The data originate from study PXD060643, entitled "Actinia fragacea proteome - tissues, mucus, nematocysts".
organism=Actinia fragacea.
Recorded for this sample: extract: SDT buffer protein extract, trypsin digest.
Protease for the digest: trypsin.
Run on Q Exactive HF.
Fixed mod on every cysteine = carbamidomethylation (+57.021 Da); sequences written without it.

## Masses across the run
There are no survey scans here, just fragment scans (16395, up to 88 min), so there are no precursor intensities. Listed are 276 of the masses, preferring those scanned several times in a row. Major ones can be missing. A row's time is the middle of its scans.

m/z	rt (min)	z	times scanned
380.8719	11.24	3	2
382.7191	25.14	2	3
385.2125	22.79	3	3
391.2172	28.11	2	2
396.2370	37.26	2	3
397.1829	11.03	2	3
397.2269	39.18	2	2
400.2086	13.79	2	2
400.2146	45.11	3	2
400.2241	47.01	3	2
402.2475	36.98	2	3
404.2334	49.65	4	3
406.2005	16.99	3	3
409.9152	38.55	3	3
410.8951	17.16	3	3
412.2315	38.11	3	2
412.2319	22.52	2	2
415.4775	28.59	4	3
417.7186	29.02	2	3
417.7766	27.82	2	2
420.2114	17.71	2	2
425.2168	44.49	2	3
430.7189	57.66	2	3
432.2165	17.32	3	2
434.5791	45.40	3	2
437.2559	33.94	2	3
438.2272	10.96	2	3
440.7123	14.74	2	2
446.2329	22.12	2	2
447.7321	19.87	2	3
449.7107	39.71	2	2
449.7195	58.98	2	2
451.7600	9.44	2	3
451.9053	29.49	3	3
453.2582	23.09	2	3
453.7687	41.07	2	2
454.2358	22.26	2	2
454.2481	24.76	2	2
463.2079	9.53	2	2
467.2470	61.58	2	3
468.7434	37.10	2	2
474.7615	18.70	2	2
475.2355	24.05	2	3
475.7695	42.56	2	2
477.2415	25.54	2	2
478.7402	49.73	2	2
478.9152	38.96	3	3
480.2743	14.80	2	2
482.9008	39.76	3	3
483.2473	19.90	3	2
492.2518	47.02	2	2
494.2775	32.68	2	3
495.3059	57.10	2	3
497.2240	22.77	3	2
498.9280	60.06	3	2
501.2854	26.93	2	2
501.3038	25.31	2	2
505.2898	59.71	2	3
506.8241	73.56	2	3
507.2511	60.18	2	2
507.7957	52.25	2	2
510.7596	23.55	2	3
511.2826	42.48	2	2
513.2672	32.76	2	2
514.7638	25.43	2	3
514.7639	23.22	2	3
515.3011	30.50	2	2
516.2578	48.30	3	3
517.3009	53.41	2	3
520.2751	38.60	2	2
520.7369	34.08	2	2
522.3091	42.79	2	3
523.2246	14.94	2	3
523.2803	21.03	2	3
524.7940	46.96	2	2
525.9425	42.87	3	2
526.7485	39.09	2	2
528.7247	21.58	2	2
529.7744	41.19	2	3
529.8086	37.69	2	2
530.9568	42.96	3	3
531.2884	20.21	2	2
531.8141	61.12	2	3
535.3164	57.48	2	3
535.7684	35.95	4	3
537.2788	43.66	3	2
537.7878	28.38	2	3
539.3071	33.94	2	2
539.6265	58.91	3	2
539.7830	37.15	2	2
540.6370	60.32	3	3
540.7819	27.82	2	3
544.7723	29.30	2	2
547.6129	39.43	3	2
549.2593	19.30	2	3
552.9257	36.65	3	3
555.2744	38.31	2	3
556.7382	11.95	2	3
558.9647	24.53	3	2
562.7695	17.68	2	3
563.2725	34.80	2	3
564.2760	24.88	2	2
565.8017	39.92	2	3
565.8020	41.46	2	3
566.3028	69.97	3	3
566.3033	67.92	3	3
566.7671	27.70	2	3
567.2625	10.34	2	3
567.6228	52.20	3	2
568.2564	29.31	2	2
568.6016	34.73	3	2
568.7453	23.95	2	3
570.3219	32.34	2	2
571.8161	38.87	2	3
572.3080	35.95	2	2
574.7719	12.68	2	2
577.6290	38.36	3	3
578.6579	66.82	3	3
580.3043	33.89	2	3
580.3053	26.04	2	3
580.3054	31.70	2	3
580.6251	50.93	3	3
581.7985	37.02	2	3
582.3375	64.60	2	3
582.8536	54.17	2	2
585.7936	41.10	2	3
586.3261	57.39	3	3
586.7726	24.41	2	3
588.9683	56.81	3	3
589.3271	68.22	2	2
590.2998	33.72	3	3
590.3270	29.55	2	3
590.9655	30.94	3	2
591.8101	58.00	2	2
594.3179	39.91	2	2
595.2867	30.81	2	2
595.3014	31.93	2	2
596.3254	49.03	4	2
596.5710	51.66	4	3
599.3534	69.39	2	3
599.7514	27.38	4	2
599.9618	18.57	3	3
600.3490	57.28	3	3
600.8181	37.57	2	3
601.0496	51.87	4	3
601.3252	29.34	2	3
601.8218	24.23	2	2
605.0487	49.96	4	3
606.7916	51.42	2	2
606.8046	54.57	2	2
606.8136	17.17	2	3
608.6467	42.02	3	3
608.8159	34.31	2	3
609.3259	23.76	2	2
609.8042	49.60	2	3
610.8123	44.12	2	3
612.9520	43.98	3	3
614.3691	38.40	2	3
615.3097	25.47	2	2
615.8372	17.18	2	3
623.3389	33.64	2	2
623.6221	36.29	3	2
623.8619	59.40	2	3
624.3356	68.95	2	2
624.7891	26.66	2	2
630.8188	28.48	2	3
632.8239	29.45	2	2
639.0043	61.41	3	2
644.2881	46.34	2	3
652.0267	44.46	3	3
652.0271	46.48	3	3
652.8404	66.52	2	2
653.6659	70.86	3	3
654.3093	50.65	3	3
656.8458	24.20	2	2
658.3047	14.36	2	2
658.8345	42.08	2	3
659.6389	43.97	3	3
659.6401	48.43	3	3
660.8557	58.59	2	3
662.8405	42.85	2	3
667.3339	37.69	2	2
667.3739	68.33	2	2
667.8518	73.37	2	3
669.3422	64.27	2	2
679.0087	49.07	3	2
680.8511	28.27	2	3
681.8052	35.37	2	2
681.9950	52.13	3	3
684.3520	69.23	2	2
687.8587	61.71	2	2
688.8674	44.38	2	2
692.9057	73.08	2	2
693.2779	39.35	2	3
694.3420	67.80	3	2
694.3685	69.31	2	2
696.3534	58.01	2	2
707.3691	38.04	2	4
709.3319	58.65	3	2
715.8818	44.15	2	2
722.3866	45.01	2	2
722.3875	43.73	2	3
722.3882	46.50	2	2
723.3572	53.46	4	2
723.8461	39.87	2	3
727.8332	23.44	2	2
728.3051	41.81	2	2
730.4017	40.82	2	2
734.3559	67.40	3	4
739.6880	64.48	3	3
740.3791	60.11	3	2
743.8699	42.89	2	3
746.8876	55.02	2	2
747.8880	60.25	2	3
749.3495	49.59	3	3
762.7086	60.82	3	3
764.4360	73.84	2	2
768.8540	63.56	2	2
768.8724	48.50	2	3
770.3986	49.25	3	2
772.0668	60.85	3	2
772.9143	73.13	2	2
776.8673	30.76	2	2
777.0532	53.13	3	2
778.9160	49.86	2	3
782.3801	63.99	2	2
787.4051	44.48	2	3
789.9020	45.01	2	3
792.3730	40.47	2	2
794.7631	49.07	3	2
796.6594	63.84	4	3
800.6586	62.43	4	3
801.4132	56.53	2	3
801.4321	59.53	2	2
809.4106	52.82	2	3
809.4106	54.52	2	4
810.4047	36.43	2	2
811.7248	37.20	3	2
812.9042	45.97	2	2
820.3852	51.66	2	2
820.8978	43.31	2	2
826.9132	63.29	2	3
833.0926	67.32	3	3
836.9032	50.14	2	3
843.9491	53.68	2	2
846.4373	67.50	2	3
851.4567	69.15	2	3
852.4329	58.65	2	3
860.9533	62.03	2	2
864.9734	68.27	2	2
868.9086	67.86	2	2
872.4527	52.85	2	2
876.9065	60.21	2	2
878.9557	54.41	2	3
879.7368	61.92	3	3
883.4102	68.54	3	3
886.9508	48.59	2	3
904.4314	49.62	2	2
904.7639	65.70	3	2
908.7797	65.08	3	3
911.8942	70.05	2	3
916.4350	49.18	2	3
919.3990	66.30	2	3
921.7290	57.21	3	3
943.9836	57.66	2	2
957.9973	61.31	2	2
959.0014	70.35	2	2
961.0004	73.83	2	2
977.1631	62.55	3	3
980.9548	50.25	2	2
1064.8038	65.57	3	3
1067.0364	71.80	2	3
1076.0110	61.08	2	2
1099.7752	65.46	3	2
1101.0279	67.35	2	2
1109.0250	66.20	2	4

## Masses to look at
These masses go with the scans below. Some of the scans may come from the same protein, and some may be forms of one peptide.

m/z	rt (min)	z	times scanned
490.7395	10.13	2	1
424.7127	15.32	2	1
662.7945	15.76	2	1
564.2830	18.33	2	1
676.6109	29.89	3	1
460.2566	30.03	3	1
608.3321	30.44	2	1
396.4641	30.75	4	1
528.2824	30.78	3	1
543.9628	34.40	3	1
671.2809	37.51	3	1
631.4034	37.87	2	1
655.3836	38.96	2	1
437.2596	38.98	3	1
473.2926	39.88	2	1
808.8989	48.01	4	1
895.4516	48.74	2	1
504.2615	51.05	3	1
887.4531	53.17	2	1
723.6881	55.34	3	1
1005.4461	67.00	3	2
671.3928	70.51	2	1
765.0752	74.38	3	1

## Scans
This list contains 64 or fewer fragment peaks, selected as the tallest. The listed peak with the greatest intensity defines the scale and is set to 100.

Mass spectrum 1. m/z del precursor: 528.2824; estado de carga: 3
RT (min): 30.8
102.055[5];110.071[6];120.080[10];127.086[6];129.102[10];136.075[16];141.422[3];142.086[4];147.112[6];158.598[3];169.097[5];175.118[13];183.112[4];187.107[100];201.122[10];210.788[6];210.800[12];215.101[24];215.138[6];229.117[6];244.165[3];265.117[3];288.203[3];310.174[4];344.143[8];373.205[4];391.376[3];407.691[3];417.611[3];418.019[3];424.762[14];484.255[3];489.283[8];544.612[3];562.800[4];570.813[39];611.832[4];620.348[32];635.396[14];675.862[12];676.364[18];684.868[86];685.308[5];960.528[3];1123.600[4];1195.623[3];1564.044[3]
Proposed sequence: DVEVYEGRPIHIR
Confidence: very strong, 99%
Source protein: Ankyrin-3-like (LOC116290152, A0A6P8H994, Actinia tenebrosa)
Fragment assignments:
| m/z | ion |
|---|---|
| 102.055 | imm. E |
| 110.071 | imm. H |
| 136.075 | imm. Y |
| 175.118 | y1 |
| 187.107 | a2 |
| 201.122 | int(VE-CO) |
| 215.101 | b2 |
| 229.117 | int(VE) |
| 288.203 | y2 |
| 344.143 | b3 |
| 424.762 | y7²⁺ |
| 489.283 | y8²⁺ |
| 570.813 | y9²⁺ |
| 611.832 | y10-NH3²⁺ |
| 620.348 | y10²⁺ |
| 635.396 | y5 |
| 675.862 | y11-H2O²⁺ |
| 676.364 | y11-H2O²⁺+i |
| 684.868 | y11²⁺ |
| 960.528 | y8-NH3 |
| 1123.600 | y9-NH3 |

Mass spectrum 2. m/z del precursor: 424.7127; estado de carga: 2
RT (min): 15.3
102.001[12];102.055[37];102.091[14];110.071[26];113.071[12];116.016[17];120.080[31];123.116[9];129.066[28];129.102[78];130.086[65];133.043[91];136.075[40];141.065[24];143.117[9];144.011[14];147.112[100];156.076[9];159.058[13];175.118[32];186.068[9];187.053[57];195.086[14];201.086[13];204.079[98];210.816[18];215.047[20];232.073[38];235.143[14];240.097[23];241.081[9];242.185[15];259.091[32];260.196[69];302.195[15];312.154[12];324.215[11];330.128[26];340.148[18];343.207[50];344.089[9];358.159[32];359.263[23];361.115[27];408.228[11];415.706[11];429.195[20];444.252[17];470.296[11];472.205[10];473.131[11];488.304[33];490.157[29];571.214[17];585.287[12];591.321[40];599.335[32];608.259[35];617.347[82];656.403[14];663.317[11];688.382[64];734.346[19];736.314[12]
Proposed sequence: CAEEVLK
Confidence: very strong, 99%
Source protein: Ankyrin-3-like (LOC116290152, A0A6P8H994, Actinia tenebrosa)
Fragment assignments:
| m/z | ion |
|---|---|
| 102.055 | imm. E |
| 129.102 | y1-H2O |
| 130.086 | y1-NH3 |
| 133.043 | a1 |
| 147.112 | y1 |
| 201.086 | int(AE) |
| 204.079 | a2 |
| 232.073 | b2 |
| 241.081 | int(EE-H2O) |
| 242.185 | y2-H2O |
| 259.091 | int(EE) |
| 260.196 | y2 |
| 330.128 | int(AEE) |
| 340.148 | int(EEV-H2O) |
| 358.159 | int(EEV) |
| 359.263 | y3 |
| 361.115 | b3 |
| 415.706 | precursor-H2O²⁺ |
| 429.195 | int(AEEV) |
| 470.296 | y4-H2O |
| 488.304 | y4 |
| 490.157 | b4 |
| 571.214 | b5-H2O |
| 599.335 | y5-H2O |
| 617.347 | y5 |
| 688.382 | y6 |

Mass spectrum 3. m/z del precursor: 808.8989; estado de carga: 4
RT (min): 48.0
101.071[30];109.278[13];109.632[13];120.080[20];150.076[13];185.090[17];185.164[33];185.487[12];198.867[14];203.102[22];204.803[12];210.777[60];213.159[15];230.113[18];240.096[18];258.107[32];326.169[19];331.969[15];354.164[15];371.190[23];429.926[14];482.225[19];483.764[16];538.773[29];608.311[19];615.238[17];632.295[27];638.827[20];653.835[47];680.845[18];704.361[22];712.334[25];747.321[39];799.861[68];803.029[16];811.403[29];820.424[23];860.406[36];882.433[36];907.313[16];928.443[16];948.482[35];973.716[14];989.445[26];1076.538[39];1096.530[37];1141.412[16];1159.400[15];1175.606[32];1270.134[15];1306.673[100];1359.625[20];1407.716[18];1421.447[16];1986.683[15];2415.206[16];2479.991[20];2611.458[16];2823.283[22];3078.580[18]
Proposed sequence: VLLNHGGEQQVTTEDGFTPIDVAVQQGHDK
Confidence: strong, 90%
Source protein: Ankyrin-3-like (LOC116290152, A0A6P8H994, Actinia tenebrosa)
Fragment assignments:
| m/z | ion |
|---|---|
| 101.071 | imm. Q |
| 120.080 | imm. F |
| 185.090 | int(TT-H2O) |
| 185.164 | a2 |
| 203.102 | int(TT) |
| 213.159 | b2 |
| 230.113 | int(EQ-CO) |
| 240.096 | int(EQ-H2O) |
| 258.107 | int(EQ) |
| 326.169 | int(PID) |
| 538.773 | b10²⁺ |
| 638.827 | b12²⁺ |
| 653.835 | y12²⁺ |
| 680.845 | b13-NH3²⁺ |
| 704.361 | y13²⁺ |
| 712.334 | y6 |
| 811.403 | y7 |
| 820.424 | b8 |
| 882.433 | y8 |
| 928.443 | y17²⁺ |
| 948.482 | b9 |
| 1076.538 | b10 |
| 1096.530 | y10 |
| 1175.606 | b11 |
| 1306.673 | y12 |
| 1407.716 | y13 |

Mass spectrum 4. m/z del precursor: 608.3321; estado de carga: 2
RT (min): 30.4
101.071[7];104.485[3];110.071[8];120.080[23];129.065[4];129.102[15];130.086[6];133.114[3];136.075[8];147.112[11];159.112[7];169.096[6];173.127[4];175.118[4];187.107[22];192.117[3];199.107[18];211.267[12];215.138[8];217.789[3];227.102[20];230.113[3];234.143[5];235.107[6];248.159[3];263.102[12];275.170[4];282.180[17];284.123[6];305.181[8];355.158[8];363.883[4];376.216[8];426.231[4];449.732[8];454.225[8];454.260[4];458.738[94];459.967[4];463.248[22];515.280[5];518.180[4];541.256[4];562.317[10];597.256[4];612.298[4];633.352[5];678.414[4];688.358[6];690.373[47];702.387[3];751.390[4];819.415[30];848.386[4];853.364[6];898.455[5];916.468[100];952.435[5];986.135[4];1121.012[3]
Proposed sequence: VSIPEGAVSAGTK
Confidence: very strong, 99%
Source protein: Ankyrin-3-like (LOC116290152, A0A6P8H994, Actinia tenebrosa)
Fragment assignments:
| m/z | ion |
|---|---|
| 101.071 | int(GA-CO) |
| 129.065 | int(GA) |
| 129.102 | y1-H2O |
| 130.086 | y1-NH3 |
| 147.112 | y1 |
| 159.112 | a2 |
| 169.096 | b2-H2O |
| 187.107 | b2 |
| 199.107 | int(PE-CO) |
| 227.102 | int(PE) |
| 230.113 | int(AGT) |
| 248.159 | y2 |
| 282.180 | b3-H2O |
| 284.123 | int(PEG) |
| 305.181 | y3 |
| 355.158 | int(PEGA) |
| 376.216 | y4 |
| 449.732 | y10-H2O²⁺ |
| 454.225 | int(PEGAV) |
| 458.738 | y10²⁺ |
| 463.248 | y5 |
| 515.280 | y11²⁺ |
| 541.256 | int(PEGAVS) |
| 562.317 | y6 |
| 633.352 | y7 |
| 690.373 | y8 |
| 819.415 | y9 |
| 898.455 | y10-H2O |
| 916.468 | y10 |

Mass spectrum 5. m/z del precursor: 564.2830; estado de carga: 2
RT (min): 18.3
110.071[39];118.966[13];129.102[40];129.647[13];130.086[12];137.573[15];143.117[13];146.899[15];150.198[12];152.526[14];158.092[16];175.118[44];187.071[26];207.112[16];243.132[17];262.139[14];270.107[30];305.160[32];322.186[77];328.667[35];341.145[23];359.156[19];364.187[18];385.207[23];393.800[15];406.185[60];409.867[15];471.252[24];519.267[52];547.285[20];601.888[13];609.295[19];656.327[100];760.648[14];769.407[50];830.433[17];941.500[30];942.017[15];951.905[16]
Proposed sequence: GETALHIACR
Confidence: very strong, 99%
Source protein: Ankyrin-3-like (LOC116290152, A0A6P8H994, Actinia tenebrosa)
Fragment assignments:
| m/z | ion |
|---|---|
| 110.071 | imm. H |
| 158.092 | y1-NH3 |
| 175.118 | y1 |
| 187.071 | b2 |
| 270.107 | b3-H2O |
| 322.186 | int(ALH) |
| 328.667 | y5²⁺ |
| 341.145 | b4-H2O |
| 359.156 | b4 |
| 385.207 | y6²⁺ |
| 406.185 | y3 |
| 471.252 | y8²⁺ |
| 519.267 | y4 |
| 609.295 | b6 |
| 656.327 | y5 |
| 769.407 | y6 |
| 941.500 | y8 |

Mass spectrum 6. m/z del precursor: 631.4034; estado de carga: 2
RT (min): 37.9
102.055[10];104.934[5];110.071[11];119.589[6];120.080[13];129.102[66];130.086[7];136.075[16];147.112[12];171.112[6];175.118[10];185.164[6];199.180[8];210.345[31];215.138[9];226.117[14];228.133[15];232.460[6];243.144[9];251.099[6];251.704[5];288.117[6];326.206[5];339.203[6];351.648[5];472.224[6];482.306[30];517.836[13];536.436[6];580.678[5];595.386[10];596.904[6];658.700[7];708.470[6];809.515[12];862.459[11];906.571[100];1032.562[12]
Proposed sequence: LNKPTLLPPIR
Confidence: very strong, 99%
Source protein: Ankyrin-3-like (LOC116290152, A0A6P8H994, Actinia tenebrosa)
Fragment assignments:
| m/z | ion |
|---|---|
| 175.118 | y1 |
| 228.133 | b2 |
| 339.203 | b3-NH3 |
| 482.306 | y4 |
| 517.836 | y9²⁺ |
| 595.386 | y5 |
| 708.470 | y6 |
| 809.515 | y7 |
| 906.571 | y8 |

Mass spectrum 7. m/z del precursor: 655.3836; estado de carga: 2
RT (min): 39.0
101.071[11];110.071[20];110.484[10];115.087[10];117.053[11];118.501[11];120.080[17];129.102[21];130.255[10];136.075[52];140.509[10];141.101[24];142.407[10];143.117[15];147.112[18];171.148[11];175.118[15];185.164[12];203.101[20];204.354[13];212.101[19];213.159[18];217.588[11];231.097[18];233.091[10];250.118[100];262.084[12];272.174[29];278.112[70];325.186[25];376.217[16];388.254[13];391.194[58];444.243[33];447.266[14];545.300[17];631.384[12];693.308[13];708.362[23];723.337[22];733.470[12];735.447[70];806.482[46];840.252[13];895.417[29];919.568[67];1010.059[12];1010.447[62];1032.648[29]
Proposed sequence: NYIIAPLHVAAK
Confidence: very strong, 99%
Source protein: Ankyrin-3-like (LOC116290152, A0A6P8H994, Actinia tenebrosa)
Fragment assignments:
| m/z | ion |
|---|---|
| 110.071 | imm. H |
| 129.102 | y1-H2O |
| 136.075 | imm. Y |
| 147.112 | y1 |
| 250.118 | a2 |
| 278.112 | b2 |
| 388.254 | y4 |
| 391.194 | b3 |
| 447.266 | int(PLHV) |
| 735.447 | y7 |
| 806.482 | y8 |
| 919.568 | y9 |
| 1032.648 | y10 |

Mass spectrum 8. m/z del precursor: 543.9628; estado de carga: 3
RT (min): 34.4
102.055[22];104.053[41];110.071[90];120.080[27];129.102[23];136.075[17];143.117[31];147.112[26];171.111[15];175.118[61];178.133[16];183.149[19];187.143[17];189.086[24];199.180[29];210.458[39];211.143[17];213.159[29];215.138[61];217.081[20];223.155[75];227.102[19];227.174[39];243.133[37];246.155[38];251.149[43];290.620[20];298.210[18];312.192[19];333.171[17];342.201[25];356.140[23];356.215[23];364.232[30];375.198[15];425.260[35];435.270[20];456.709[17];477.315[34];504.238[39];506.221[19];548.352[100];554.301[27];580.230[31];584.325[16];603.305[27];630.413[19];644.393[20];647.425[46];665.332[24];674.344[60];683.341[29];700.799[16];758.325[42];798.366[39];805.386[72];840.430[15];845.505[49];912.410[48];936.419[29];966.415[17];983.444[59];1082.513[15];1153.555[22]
Proposed sequence: HILLAVANDEELHR
Confidence: very strong, 99%
Source protein: Core histone macro-H2A.1-like (LOC116294174, A0A6P8HPR2, Actinia tenebrosa)
Fragment assignments:
| m/z | ion |
|---|---|
| 102.055 | imm. E |
| 110.071 | imm. H |
| 143.117 | int(AV-CO) |
| 171.111 | int(AV) |
| 175.118 | y1 |
| 199.180 | int(IL-CO) |
| 215.138 | int(EL-CO) |
| 223.155 | a2 |
| 227.174 | int(IL) |
| 243.133 | int(EL) |
| 251.149 | b2 |
| 298.210 | int(LLA) |
| 333.171 | y5-H2O²⁺ |
| 364.232 | b3 |
| 425.260 | y3 |
| 456.709 | y7²⁺ |
| 477.315 | b4 |
| 548.352 | b5 |
| 554.301 | y4 |
| 603.305 | b11²⁺ |
| 647.425 | b6 |
| 665.332 | y5-H2O |
| 683.341 | y5 |
| 798.366 | y6 |
| 912.410 | y7 |
| 966.415 | y8-NH3 |
| 983.444 | y8 |
| 1082.513 | y9 |
| 1153.555 | y10 |

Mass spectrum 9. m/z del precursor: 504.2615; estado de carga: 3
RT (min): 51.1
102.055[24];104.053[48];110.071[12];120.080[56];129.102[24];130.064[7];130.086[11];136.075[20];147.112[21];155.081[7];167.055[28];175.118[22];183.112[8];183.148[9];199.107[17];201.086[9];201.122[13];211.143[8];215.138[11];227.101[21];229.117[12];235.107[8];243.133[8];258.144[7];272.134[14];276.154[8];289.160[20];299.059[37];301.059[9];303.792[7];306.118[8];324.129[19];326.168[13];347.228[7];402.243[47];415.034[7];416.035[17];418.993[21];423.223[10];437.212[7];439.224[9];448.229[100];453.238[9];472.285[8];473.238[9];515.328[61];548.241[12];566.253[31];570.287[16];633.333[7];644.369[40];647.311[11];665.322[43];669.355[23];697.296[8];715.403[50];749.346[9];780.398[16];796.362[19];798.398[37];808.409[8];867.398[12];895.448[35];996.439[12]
Proposed sequence: EGHLEVMAELINR
Confidence: very strong, 99%
Source protein: Ankyrin-3-like (LOC116290152, A0A6P8H994, Actinia tenebrosa)
Fragment assignments:
| m/z | ion |
|---|---|
| 102.055 | a1 |
| 104.053 | imm. M |
| 110.071 | imm. H |
| 175.118 | y1 |
| 201.086 | int(AE) |
| 201.122 | int(EV-CO) |
| 215.138 | int(LE-CO) |
| 229.117 | int(EV) |
| 243.133 | int(LE) |
| 272.134 | y2-NH3 |
| 289.160 | y2 |
| 306.118 | b3-H2O |
| 324.129 | b3 |
| 402.243 | y3 |
| 437.212 | b4 |
| 473.238 | int(LEVM) |
| 515.328 | y4 |
| 548.241 | b5-H2O |
| 566.253 | b5 |
| 644.369 | y5 |
| 647.311 | b6-H2O |
| 665.322 | b6 |
| 715.403 | y6 |
| 796.362 | b7 |
| 867.398 | b8 |
| 996.439 | b9 |

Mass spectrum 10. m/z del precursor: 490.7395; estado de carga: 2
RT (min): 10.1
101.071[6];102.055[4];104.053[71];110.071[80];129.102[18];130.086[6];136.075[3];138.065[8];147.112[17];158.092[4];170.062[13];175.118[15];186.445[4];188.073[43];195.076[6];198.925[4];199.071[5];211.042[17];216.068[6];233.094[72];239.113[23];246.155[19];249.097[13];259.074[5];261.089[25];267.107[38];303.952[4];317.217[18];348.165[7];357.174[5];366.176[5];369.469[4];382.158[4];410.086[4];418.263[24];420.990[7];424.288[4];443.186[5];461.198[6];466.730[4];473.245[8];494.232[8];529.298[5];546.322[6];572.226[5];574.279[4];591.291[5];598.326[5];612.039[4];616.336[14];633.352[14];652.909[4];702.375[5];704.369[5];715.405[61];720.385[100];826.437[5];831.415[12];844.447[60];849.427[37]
Proposed sequence: MESSQTGIK
Confidence: very strong, 99%
Source protein: Ankyrin-3-like (LOC116290152, A0A6P8H994, Actinia tenebrosa)
Fragment assignments:
| m/z | ion |
|---|---|
| 101.071 | imm. Q |
| 102.055 | imm. E |
| 104.053 | imm. M |
| 129.102 | y1-H2O |
| 130.086 | y1-NH3 |
| 147.112 | y1 |
| 233.094 | a2 |
| 261.089 | b2 |
| 317.217 | y3 |
| 418.263 | y4 |
| 529.298 | y5-NH3 |
| 546.322 | y5 |
| 633.352 | y6 |
| 702.375 | y7-H2O |
| 720.385 | y7 |
| 831.415 | y8-H2O |
| 849.427 | y8 |
Further peaks fit a co-eluting peptide: HEVQIEAR/2 at m/z 491.26, with y1 175.118, y2 246.155, b2 267.107, b3 366.176, b4 494.232, y5 616.336, y6 715.405, y7 844.447

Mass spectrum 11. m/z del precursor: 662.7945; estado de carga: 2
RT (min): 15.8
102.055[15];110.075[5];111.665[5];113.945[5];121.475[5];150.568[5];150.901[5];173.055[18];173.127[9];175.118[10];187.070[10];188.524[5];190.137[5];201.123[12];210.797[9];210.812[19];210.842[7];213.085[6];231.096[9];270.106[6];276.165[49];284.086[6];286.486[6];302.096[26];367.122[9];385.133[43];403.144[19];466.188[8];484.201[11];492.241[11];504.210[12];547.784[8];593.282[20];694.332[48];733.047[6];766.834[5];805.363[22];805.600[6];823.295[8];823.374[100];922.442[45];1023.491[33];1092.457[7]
Proposed sequence: DGETVETTTDTR
Confidence: very strong, 99%
Source protein: Ankyrin-3-like (LOC116290152, A0A6P8H994, Actinia tenebrosa)
Fragment assignments:
| m/z | ion |
|---|---|
| 102.055 | imm. E |
| 173.055 | b2 |
| 173.127 | int(TV-CO) |
| 175.118 | y1 |
| 187.070 | int(GE) |
| 201.123 | int(TV) |
| 213.085 | int(ET-H2O) |
| 231.096 | int(ET) |
| 276.165 | y2 |
| 284.086 | b3-H2O |
| 302.096 | b3 |
| 385.133 | b4-H2O |
| 403.144 | b4 |
| 484.201 | b5-H2O |
| 492.241 | y4 |
| 593.282 | y5 |
| 694.332 | y6 |
| 805.363 | y7-H2O |
| 823.374 | y7 |
| 922.442 | y8 |
| 1023.491 | y9 |

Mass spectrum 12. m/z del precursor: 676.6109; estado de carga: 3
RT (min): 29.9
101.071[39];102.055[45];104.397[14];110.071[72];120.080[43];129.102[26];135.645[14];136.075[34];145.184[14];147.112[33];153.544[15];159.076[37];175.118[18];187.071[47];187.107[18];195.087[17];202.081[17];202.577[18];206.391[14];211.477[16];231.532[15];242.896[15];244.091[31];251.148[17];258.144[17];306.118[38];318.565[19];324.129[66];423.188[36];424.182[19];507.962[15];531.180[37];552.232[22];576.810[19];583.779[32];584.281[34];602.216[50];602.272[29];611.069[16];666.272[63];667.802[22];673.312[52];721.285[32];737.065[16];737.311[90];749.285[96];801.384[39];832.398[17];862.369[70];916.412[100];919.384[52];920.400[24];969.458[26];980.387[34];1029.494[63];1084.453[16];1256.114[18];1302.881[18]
Proposed sequence: YDHDAFLGEDQANEM(+15.99)EK
Confidence: strong, 90%
Source protein: Reticulocalbin-3 (LOC116295890, A0A6P8HTJ0, Actinia tenebrosa)
Fragment assignments:
| m/z | ion |
|---|---|
| 101.071 | imm. Q |
| 102.055 | imm. E |
| 110.071 | imm. H |
| 120.080 | imm. F |
| 129.102 | y1-H2O |
| 136.075 | imm. Y |
| 147.112 | y1 |
| 258.144 | y2-H2O |
| 324.129 | int(HDA) |
| 423.188 | y3 |
| 424.182 | y7-H2O²⁺ |
| 531.180 | b4 |
| 552.232 | y4 |
| 602.216 | b5 |
| 602.272 | y5-CH4SO |
| 666.272 | y5 |
| 673.312 | y6-CH4SO |
| 721.285 | a6 |
| 737.311 | y6 |
| 749.285 | b6 |
| 862.369 | b7 |
| 919.384 | b8 |
| 980.387 | y8 |

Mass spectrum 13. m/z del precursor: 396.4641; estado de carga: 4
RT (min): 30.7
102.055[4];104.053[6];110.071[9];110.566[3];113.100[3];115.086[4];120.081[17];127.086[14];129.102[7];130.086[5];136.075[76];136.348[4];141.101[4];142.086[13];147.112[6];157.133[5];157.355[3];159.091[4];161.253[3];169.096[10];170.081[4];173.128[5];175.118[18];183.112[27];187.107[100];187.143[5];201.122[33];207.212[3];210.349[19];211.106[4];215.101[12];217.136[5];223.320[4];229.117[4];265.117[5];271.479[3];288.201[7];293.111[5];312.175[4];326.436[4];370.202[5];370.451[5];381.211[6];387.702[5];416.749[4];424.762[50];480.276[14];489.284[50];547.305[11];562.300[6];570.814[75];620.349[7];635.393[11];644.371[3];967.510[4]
Same neutral mass as scan 1, in a different charge state and at about the same time. Shared peaks include that scan's b2, y1, y2, y5, y7²⁺, y8²⁺, y9²⁺ and y10²⁺.
Proposed sequence: DVEVYEGRPIHIR
Confidence: very strong, 99%
Source protein: Ankyrin-3-like (LOC116290152, A0A6P8H994, Actinia tenebrosa)
Fragment assignments:
| m/z | ion |
|---|---|
| 102.055 | imm. E |
| 110.071 | imm. H |
| 136.075 | imm. Y |
| 175.118 | y1 |
| 187.107 | a2 |
| 201.122 | int(VE-CO) |
| 211.106 | int(VE-H2O) |
| 215.101 | b2 |
| 229.117 | int(VE) |
| 265.117 | int(YE-CO) |
| 288.201 | y2 |
| 293.111 | int(YE) |
| 424.762 | y7²⁺ |
| 480.276 | y8-H2O²⁺ |
| 489.284 | y8²⁺ |
| 562.300 | y9-NH3²⁺ |
| 570.814 | y9²⁺ |
| 620.349 | y10²⁺ |
| 635.393 | y5 |

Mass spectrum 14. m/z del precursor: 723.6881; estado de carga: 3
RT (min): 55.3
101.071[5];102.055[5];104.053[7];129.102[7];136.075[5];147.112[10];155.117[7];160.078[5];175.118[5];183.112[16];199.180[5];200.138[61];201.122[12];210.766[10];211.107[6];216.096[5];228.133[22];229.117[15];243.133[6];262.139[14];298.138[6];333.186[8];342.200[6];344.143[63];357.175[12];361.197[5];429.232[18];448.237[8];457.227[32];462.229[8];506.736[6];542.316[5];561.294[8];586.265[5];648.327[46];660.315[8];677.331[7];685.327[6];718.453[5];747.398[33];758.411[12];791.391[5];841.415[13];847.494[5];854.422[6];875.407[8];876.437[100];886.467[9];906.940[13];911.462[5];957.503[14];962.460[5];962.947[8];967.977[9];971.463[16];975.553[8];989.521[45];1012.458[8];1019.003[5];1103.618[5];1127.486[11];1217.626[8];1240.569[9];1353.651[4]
Proposed sequence: NLEMTNLLLDHGASPDSVDK
Confidence: very strong, 99%
Source protein: Ankyrin-3-like (LOC116290152, A0A6P8H994, Actinia tenebrosa)
Fragment assignments:
| m/z | ion |
|---|---|
| 102.055 | imm. E |
| 104.053 | imm. M |
| 129.102 | y1-H2O |
| 147.112 | y1 |
| 200.138 | a2 |
| 211.107 | b2-NH3 |
| 216.096 | int(GAS) |
| 228.133 | b2 |
| 262.139 | y2 |
| 342.200 | int(LLD) |
| 357.175 | b3 |
| 448.237 | y4 |
| 506.736 | y10²⁺ |
| 660.315 | y6 |
| 677.331 | y13²⁺ |
| 841.415 | y16²⁺ |
| 875.407 | y9 |
| 906.940 | y17²⁺ |
| 911.462 | b8-H2O |
| 962.460 | y18-H2O²⁺ |
| 962.947 | y18-NH3²⁺ |
| 971.463 | y18²⁺ |
| 1012.458 | y10 |
| 1019.003 | y19-H2O²⁺ |
| 1127.486 | y11 |
| 1240.569 | y12 |
| 1353.651 | y13 |

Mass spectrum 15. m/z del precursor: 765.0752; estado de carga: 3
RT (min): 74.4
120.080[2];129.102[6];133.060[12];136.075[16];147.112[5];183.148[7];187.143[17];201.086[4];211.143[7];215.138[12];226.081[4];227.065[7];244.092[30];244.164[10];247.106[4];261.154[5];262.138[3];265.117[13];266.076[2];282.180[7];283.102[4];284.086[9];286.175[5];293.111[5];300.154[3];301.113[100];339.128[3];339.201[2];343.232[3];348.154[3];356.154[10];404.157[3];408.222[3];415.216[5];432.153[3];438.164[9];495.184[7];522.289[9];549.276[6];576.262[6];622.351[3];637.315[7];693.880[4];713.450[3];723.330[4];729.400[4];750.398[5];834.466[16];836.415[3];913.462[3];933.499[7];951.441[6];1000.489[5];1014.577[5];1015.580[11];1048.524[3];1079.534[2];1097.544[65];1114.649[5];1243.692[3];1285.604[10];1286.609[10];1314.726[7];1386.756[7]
Proposed sequence: EYYGIPLAPLKDPVDTLFNK
Confidence: very strong, 99%
Source protein: Glutathione S-transferase kappa (LOC116291424, A0A6P8HHN1, Actinia tenebrosa)
Fragment assignments:
| m/z | ion |
|---|---|
| 120.080 | imm. F |
| 129.102 | y1-H2O |
| 136.075 | imm. Y |
| 147.112 | y1 |
| 261.154 | y2 |
| 265.117 | a2 |
| 282.180 | int(PLA) |
| 293.111 | b2 |
| 408.222 | y3 |
| 438.164 | b3-H2O |
| 495.184 | b4-H2O |
| 622.351 | y5 |
| 693.880 | y12²⁺ |
| 723.330 | b6 |
| 729.400 | y13²⁺ |
| 834.466 | y15²⁺ |
| 836.415 | b7 |
| 933.499 | y8 |
| 1048.524 | y9 |
| 1386.756 | y12 |

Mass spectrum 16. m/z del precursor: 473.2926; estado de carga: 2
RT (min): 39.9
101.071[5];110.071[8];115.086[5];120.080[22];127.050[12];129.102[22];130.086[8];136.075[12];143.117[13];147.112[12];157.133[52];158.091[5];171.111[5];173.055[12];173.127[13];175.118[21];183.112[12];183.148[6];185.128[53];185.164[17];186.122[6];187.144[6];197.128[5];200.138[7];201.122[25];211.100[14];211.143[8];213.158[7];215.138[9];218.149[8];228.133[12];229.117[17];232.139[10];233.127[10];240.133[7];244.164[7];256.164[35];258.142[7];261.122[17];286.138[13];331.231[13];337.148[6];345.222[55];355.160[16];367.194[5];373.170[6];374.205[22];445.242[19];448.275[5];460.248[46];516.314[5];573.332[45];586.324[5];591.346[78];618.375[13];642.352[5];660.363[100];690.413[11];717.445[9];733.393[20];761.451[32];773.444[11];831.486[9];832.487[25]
Proposed sequence: LAAVPYLAK
Confidence: very strong, 99%
Source protein: Ankyrin-3-like (LOC116290152, A0A6P8H994, Actinia tenebrosa)
Fragment assignments:
| m/z | ion |
|---|---|
| 129.102 | y1-H2O |
| 130.086 | y1-NH3 |
| 136.075 | imm. Y |
| 147.112 | y1 |
| 157.133 | a2 |
| 185.128 | b2 |
| 200.138 | y2-H2O |
| 201.122 | y2-NH3 |
| 218.149 | y2 |
| 256.164 | b3 |
| 331.231 | y3 |
| 374.205 | int(PYL) |
| 445.242 | int(PYLA) |
| 591.346 | y5 |
| 690.413 | y6 |
| 761.451 | y7 |
| 832.487 | y8 |
Further peaks fit a co-eluting peptide: GDLSIDIGR/2 at m/z 473.25, with b2 173.055, y1 175.118, y2 232.139, b3 286.138, y3 345.222, b4 373.170, y4 460.248, y5 573.332, y6 660.363, y7 773.444

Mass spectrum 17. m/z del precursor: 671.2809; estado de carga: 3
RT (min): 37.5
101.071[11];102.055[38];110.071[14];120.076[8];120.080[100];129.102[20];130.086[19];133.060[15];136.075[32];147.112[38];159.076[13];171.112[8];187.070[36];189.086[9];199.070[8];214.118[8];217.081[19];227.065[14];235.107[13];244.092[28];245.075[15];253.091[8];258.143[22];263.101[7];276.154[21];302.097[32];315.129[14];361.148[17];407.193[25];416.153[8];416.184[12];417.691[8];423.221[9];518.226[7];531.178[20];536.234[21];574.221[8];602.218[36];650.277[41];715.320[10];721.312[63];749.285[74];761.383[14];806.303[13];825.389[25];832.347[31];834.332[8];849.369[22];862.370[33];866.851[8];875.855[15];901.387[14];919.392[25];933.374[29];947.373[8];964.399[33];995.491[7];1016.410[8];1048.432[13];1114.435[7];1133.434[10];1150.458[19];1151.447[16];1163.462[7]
Against scan 12, this peptide measures about 15.99 Da lighter. The peaks in common include scan 12's b4, b5, b6, b7, b8 and y1. Shifted by that mass: scan 12's y3 to 407.193, y4 to 536.234, y5 to 650.277, y6 to 721.312, y8 to 964.399.
Proposed sequence: YDHDAFLGEDQANEMEK
Confidence: very strong, 99%
Source protein: Reticulocalbin-3 (LOC116295890, A0A6P8HTJ0, Actinia tenebrosa)
Fragment assignments:
| m/z | ion |
|---|---|
| 101.071 | imm. Q |
| 102.055 | imm. E |
| 110.071 | imm. H |
| 120.080 | imm. F |
| 129.102 | y1-H2O |
| 130.086 | y1-NH3 |
| 136.075 | imm. Y |
| 147.112 | y1 |
| 159.076 | int(DA-CO) |
| 171.112 | int(LG) |
| 187.070 | int(DA) |
| 217.081 | int(ED-CO) |
| 227.065 | int(ED-H2O) |
| 244.092 | int(DQ) |
| 245.075 | int(ED) |
| 253.091 | int(DH) |
| 258.143 | y2-H2O |
| 276.154 | y2 |
| 302.097 | int(GED) |
| 315.129 | int(DQA) |
| 407.193 | y3 |
| 416.153 | b3 |
| 416.184 | y7-H2O²⁺ |
| 518.226 | y4-H2O |
| 531.178 | b4 |
| 536.234 | y4 |
| 574.221 | a5 |
| 602.218 | b5 |
| 650.277 | y5 |
| 721.312 | y6 |
| 749.285 | b6 |
| 832.347 | y7-NH3 |
| 849.369 | y7 |
| 862.370 | b7 |
| 901.387 | b8-H2O |
| 919.392 | b8 |
| 933.374 | b16²⁺ |
| 947.373 | y8-NH3 |
| 964.399 | y8 |
| 1048.432 | b9 |
| 1133.434 | y10-NH3 |
| 1150.458 | y10 |
| 1163.462 | b10 |

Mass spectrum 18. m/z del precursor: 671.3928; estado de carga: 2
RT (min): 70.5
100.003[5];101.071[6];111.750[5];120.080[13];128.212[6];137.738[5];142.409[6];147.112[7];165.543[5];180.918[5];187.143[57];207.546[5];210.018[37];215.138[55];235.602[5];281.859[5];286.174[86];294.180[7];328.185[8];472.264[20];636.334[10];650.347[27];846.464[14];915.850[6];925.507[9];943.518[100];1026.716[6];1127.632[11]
Proposed sequence: TIALPPIGLGDFK
Confidence: very strong, 99%
Source protein: Core histone macro-H2A.1-like (LOC116294174, A0A6P8HPR2, Actinia tenebrosa)
Fragment assignments:
| m/z | ion |
|---|---|
| 120.080 | imm. F |
| 147.112 | y1 |
| 187.143 | a2 |
| 215.138 | b2 |
| 286.174 | b3 |
| 294.180 | y2 |
| 472.264 | y9²⁺ |
| 636.334 | y6 |
| 846.464 | y8 |
| 925.507 | y9-H2O |
| 943.518 | y9 |
| 1127.632 | y11 |

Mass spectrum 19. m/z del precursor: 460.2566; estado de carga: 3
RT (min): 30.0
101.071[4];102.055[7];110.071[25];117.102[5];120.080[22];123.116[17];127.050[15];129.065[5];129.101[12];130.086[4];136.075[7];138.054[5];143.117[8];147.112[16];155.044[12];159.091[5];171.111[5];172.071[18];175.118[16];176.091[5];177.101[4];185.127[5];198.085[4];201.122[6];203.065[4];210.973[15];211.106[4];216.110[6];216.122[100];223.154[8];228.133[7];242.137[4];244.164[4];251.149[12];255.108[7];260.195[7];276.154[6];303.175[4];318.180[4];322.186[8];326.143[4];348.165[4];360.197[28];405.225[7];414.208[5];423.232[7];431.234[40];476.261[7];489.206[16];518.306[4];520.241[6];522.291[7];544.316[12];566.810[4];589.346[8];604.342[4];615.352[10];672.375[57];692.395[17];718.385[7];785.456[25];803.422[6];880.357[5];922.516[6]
Proposed sequence: GNTALHIGALAGQR
Confidence: very strong, 99%
Source protein: Ankyrin-3-like (LOC116290152, A0A6P8H994, Actinia tenebrosa)
Fragment assignments:
| m/z | ion |
|---|---|
| 101.071 | imm. Q |
| 110.071 | imm. H |
| 129.065 | int(GA) |
| 143.117 | int(IG-CO) |
| 155.044 | b2-NH3 |
| 171.111 | int(IG) |
| 172.071 | b2 |
| 175.118 | y1 |
| 185.127 | int(AL) |
| 216.122 | y4²⁺ |
| 223.154 | int(LH-CO) |
| 251.149 | int(LH) |
| 255.108 | b3-H2O |
| 303.175 | y2 |
| 322.186 | int(ALH) |
| 326.143 | b4-H2O |
| 360.197 | y3 |
| 414.208 | y4-NH3 |
| 423.232 | int(TALH) |
| 431.234 | y4 |
| 518.306 | y10²⁺ |
| 544.316 | y5 |
| 604.342 | y12²⁺ |
| 615.352 | y6 |
| 672.375 | y7 |
| 785.456 | y8 |
| 922.516 | y9 |

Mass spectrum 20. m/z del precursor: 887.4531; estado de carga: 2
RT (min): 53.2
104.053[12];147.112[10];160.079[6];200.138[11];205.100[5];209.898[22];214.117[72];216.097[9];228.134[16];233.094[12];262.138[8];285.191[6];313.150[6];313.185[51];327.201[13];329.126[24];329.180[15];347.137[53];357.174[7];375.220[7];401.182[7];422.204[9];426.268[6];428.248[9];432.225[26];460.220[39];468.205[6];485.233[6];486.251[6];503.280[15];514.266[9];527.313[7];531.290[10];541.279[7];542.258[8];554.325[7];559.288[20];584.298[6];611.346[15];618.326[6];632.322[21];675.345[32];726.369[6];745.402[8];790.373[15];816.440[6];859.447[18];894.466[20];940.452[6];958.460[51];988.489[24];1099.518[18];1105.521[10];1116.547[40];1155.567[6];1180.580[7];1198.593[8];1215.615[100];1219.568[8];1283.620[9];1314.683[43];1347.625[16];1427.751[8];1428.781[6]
Proposed sequence: MTNLVVQENIEQLDK
Confidence: very strong, 99%
Source protein: Reticulocalbin-3 (LOC116295890, A0A6P8HTJ0, Actinia tenebrosa)
Fragment assignments:
| m/z | ion |
|---|---|
| 104.053 | imm. M |
| 147.112 | y1 |
| 200.138 | int(NL-CO) |
| 205.100 | a2 |
| 216.097 | int(TN) |
| 228.134 | int(NL) |
| 233.094 | b2 |
| 262.138 | y2 |
| 327.201 | int(NLV) |
| 329.126 | b3-H2O |
| 329.180 | int(TNL) |
| 347.137 | b3 |
| 357.174 | int(VQE) |
| 375.220 | y3 |
| 426.268 | int(NLVV) |
| 428.248 | int(TNLV) |
| 432.225 | a4 |
| 460.220 | b4 |
| 485.233 | int(QENI) |
| 486.251 | y4-NH3 |
| 503.280 | y4 |
| 531.290 | a5 |
| 541.279 | b5-H2O |
| 542.258 | b5-NH3 |
| 559.288 | b5 |
| 632.322 | y5 |
| 745.402 | y6 |
| 859.447 | y7 |
| 988.489 | y8 |
| 1099.518 | y9-NH3 |
| 1116.547 | y9 |
| 1198.593 | y10-NH3 |
| 1215.615 | y10 |
| 1314.683 | y11 |

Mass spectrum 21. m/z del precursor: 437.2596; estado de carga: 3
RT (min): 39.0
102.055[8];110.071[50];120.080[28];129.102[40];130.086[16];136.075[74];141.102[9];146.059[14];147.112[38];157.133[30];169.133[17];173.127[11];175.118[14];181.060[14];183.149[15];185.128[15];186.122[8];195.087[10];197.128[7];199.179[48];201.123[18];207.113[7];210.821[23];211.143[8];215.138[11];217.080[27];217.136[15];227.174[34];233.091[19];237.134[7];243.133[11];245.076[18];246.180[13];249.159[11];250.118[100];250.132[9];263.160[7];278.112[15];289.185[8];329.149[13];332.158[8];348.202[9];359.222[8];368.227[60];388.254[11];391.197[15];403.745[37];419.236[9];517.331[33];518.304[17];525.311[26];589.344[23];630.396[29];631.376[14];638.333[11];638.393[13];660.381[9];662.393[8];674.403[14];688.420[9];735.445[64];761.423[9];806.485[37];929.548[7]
The same neutral mass as scan 7, at another charge and at about the same time. The peaks in common include scan 7's b2, b3, y1, y4, y7 and y8.
Proposed sequence: NYIIAPLHVAAK
Confidence: very strong, 99%
Source protein: Ankyrin-3-like (LOC116290152, A0A6P8H994, Actinia tenebrosa)
Fragment assignments:
| m/z | ion |
|---|---|
| 110.071 | imm. H |
| 129.102 | y1-H2O |
| 130.086 | y1-NH3 |
| 136.075 | imm. Y |
| 147.112 | y1 |
| 157.133 | int(IA-CO) |
| 183.149 | int(PL-CO) |
| 185.128 | int(IA) |
| 199.179 | int(II-CO) |
| 201.123 | y2-NH3 |
| 211.143 | int(PL) |
| 227.174 | int(II) |
| 237.134 | int(HV) |
| 250.118 | a2 |
| 263.160 | y5²⁺ |
| 278.112 | b2 |
| 289.185 | y3 |
| 348.202 | int(PLH) |
| 368.227 | y7²⁺ |
| 388.254 | y4 |
| 391.197 | b3 |
| 403.745 | y8²⁺ |
| 419.236 | int(APLH) |
| 518.304 | int(PLHVA) |
| 525.311 | y5 |
| 589.344 | int(PLHVAA) |
| 638.393 | y6 |
| 735.445 | y7 |
| 806.485 | y8 |

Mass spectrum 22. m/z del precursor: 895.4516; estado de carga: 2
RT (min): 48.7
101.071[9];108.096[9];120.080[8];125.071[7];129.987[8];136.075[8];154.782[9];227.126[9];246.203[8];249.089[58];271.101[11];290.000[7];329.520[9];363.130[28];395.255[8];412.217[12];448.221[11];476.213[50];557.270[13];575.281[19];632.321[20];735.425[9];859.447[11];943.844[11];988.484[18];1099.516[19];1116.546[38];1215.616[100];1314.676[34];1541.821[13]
Relative to scan 20, the neutral mass is about 16.00 Da heavier. Shared peaks include scan 20's y5, y7, y8, y9, y10 and y11. Shifted by that mass: that scan's b2 to 249.089, b3 to 363.130, b4 to 476.213, b5 to 575.281.
Proposed sequence: M(+15.99)TNLVVQENIEQLDK
Confidence: very strong, 99%
Source protein: Reticulocalbin-3 (LOC116295890, A0A6P8HTJ0, Actinia tenebrosa)
Fragment assignments:
| m/z | ion |
|---|---|
| 101.071 | imm. Q |
| 249.089 | b2 |
| 363.130 | b3 |
| 412.217 | b4-CH4SO |
| 448.221 | a4 |
| 476.213 | b4 |
| 557.270 | b5-H2O |
| 575.281 | b5 |
| 632.321 | y5 |
| 859.447 | y7 |
| 988.484 | y8 |
| 1099.516 | y9-NH3 |
| 1116.546 | y9 |
| 1215.616 | y10 |
| 1314.676 | y11 |

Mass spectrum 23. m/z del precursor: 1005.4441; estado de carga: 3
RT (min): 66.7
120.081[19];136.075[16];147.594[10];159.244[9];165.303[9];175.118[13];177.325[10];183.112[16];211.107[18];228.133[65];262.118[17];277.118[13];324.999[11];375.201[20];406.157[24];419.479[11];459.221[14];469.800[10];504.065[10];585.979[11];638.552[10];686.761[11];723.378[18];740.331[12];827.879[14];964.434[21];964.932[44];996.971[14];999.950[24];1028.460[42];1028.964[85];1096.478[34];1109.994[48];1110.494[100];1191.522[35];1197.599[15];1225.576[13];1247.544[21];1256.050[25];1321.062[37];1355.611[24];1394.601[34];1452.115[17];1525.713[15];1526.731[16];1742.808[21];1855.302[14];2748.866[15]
Proposed sequence: INFEEYYGAGESEGIMKDEESLNSFR
Confidence: strong, 90%
Source protein: Reticulocalbin-3 (LOC116295890, A0A6P8HTJ0, Actinia tenebrosa)
Fragment assignments:
| m/z | ion |
|---|---|
| 120.081 | imm. F |
| 136.075 | imm. Y |
| 175.118 | y1 |
| 211.107 | b2-NH3 |
| 228.133 | b2 |
| 262.118 | int(NF) |
| 277.118 | int(FE) |
| 375.201 | b3 |
| 406.157 | int(FEE) |
| 723.378 | y6 |
| 827.879 | y14²⁺ |
| 964.434 | y17²⁺ |
| 964.932 | y17²⁺+i |
| 999.950 | y18²⁺ |
| 1028.460 | y19²⁺ |
| 1028.964 | y19²⁺+i |
| 1096.478 | y9 |
| 1109.994 | y20²⁺ |
| 1110.494 | y20²⁺+i |
| 1191.522 | y21²⁺ |
| 1247.544 | y22-NH3²⁺ |
| 1256.050 | y22²⁺ |
| 1355.611 | y11 |
| 1525.713 | y13 |

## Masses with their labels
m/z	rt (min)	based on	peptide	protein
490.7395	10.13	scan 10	MESSQTGIK	Ankyrin-3-like (A0A6P8H994)
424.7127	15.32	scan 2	CAEEVLK	Ankyrin-3-like (A0A6P8H994)
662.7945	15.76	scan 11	DGETVETTTDTR	Ankyrin-3-like (A0A6P8H994)
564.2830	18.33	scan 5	GETALHIACR	Ankyrin-3-like (A0A6P8H994)
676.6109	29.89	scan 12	YDHDAFLGEDQANEM(+15.99)EK	Reticulocalbin-3 (A0A6P8HTJ0)
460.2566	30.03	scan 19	GNTALHIGALAGQR	Ankyrin-3-like (A0A6P8H994)
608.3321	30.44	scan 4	VSIPEGAVSAGTK	Ankyrin-3-like (A0A6P8H994)
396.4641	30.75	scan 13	DVEVYEGRPIHIR	Ankyrin-3-like (A0A6P8H994)
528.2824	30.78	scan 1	DVEVYEGRPIHIR	Ankyrin-3-like (A0A6P8H994)
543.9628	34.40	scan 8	HILLAVANDEELHR	Core histone macro-H2A.1-like (A0A6P8HPR2)
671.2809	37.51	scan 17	YDHDAFLGEDQANEMEK	Reticulocalbin-3 (A0A6P8HTJ0)
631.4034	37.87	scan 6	LNKPTLLPPIR	Ankyrin-3-like (A0A6P8H994)
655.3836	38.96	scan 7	NYIIAPLHVAAK	Ankyrin-3-like (A0A6P8H994)
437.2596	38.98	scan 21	NYIIAPLHVAAK	Ankyrin-3-like (A0A6P8H994)
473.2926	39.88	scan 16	LAAVPYLAK	Ankyrin-3-like (A0A6P8H994)
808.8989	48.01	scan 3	VLLNHGGEQQVTTEDGFTPIDVAVQQGHDK	Ankyrin-3-like (A0A6P8H994)
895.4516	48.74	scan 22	M(+15.99)TNLVVQENIEQLDK	Reticulocalbin-3 (A0A6P8HTJ0)
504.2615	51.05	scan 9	EGHLEVMAELINR	Ankyrin-3-like (A0A6P8H994)
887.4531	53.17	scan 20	MTNLVVQENIEQLDK	Reticulocalbin-3 (A0A6P8HTJ0)
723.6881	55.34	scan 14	NLEMTNLLLDHGASPDSVDK	Ankyrin-3-like (A0A6P8H994)
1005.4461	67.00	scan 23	INFEEYYGAGESEGIMKDEESLNSFR	Reticulocalbin-3 (A0A6P8HTJ0)
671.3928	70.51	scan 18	TIALPPIGLGDFK	Core histone macro-H2A.1-like (A0A6P8HPR2)
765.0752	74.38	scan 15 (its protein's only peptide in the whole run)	EYYGIPLAPLKDPVDTLFNK	Glutathione S-transferase kappa (A0A6P8HHN1) (rests on one peptide)

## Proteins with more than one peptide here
- Scans 1, 2, 3, 4, 5, 6, 7, 9, 10, 11, 13, 14, 16, 19 and 21: 13 peptides of Ankyrin-3-like (LOC116290152, A0A6P8H994, Actinia tenebrosa). These scans cover residues 55-67, 78-91, 129-158, 236-247, 436-445, 481-500, 969-977, 998-1008, 1130-1142, 1270-1278, 1322-1334, 1458-1464 and 1575-1586 of its 1627 residues.
- Scans 8 and 18: 2 peptides of Core histone macro-H2A.1-like (LOC116294174, A0A6P8HPR2, Actinia tenebrosa). These scans cover residues 82-95 and 311-323 of its 374 residues.
- Scans 12, 17, 20, 22 and 23: 3 peptides of Reticulocalbin-3 (LOC116295890, A0A6P8HTJ0, Actinia tenebrosa). These scans cover residues 51-67, 191-205 and 211-236 of its 318 residues.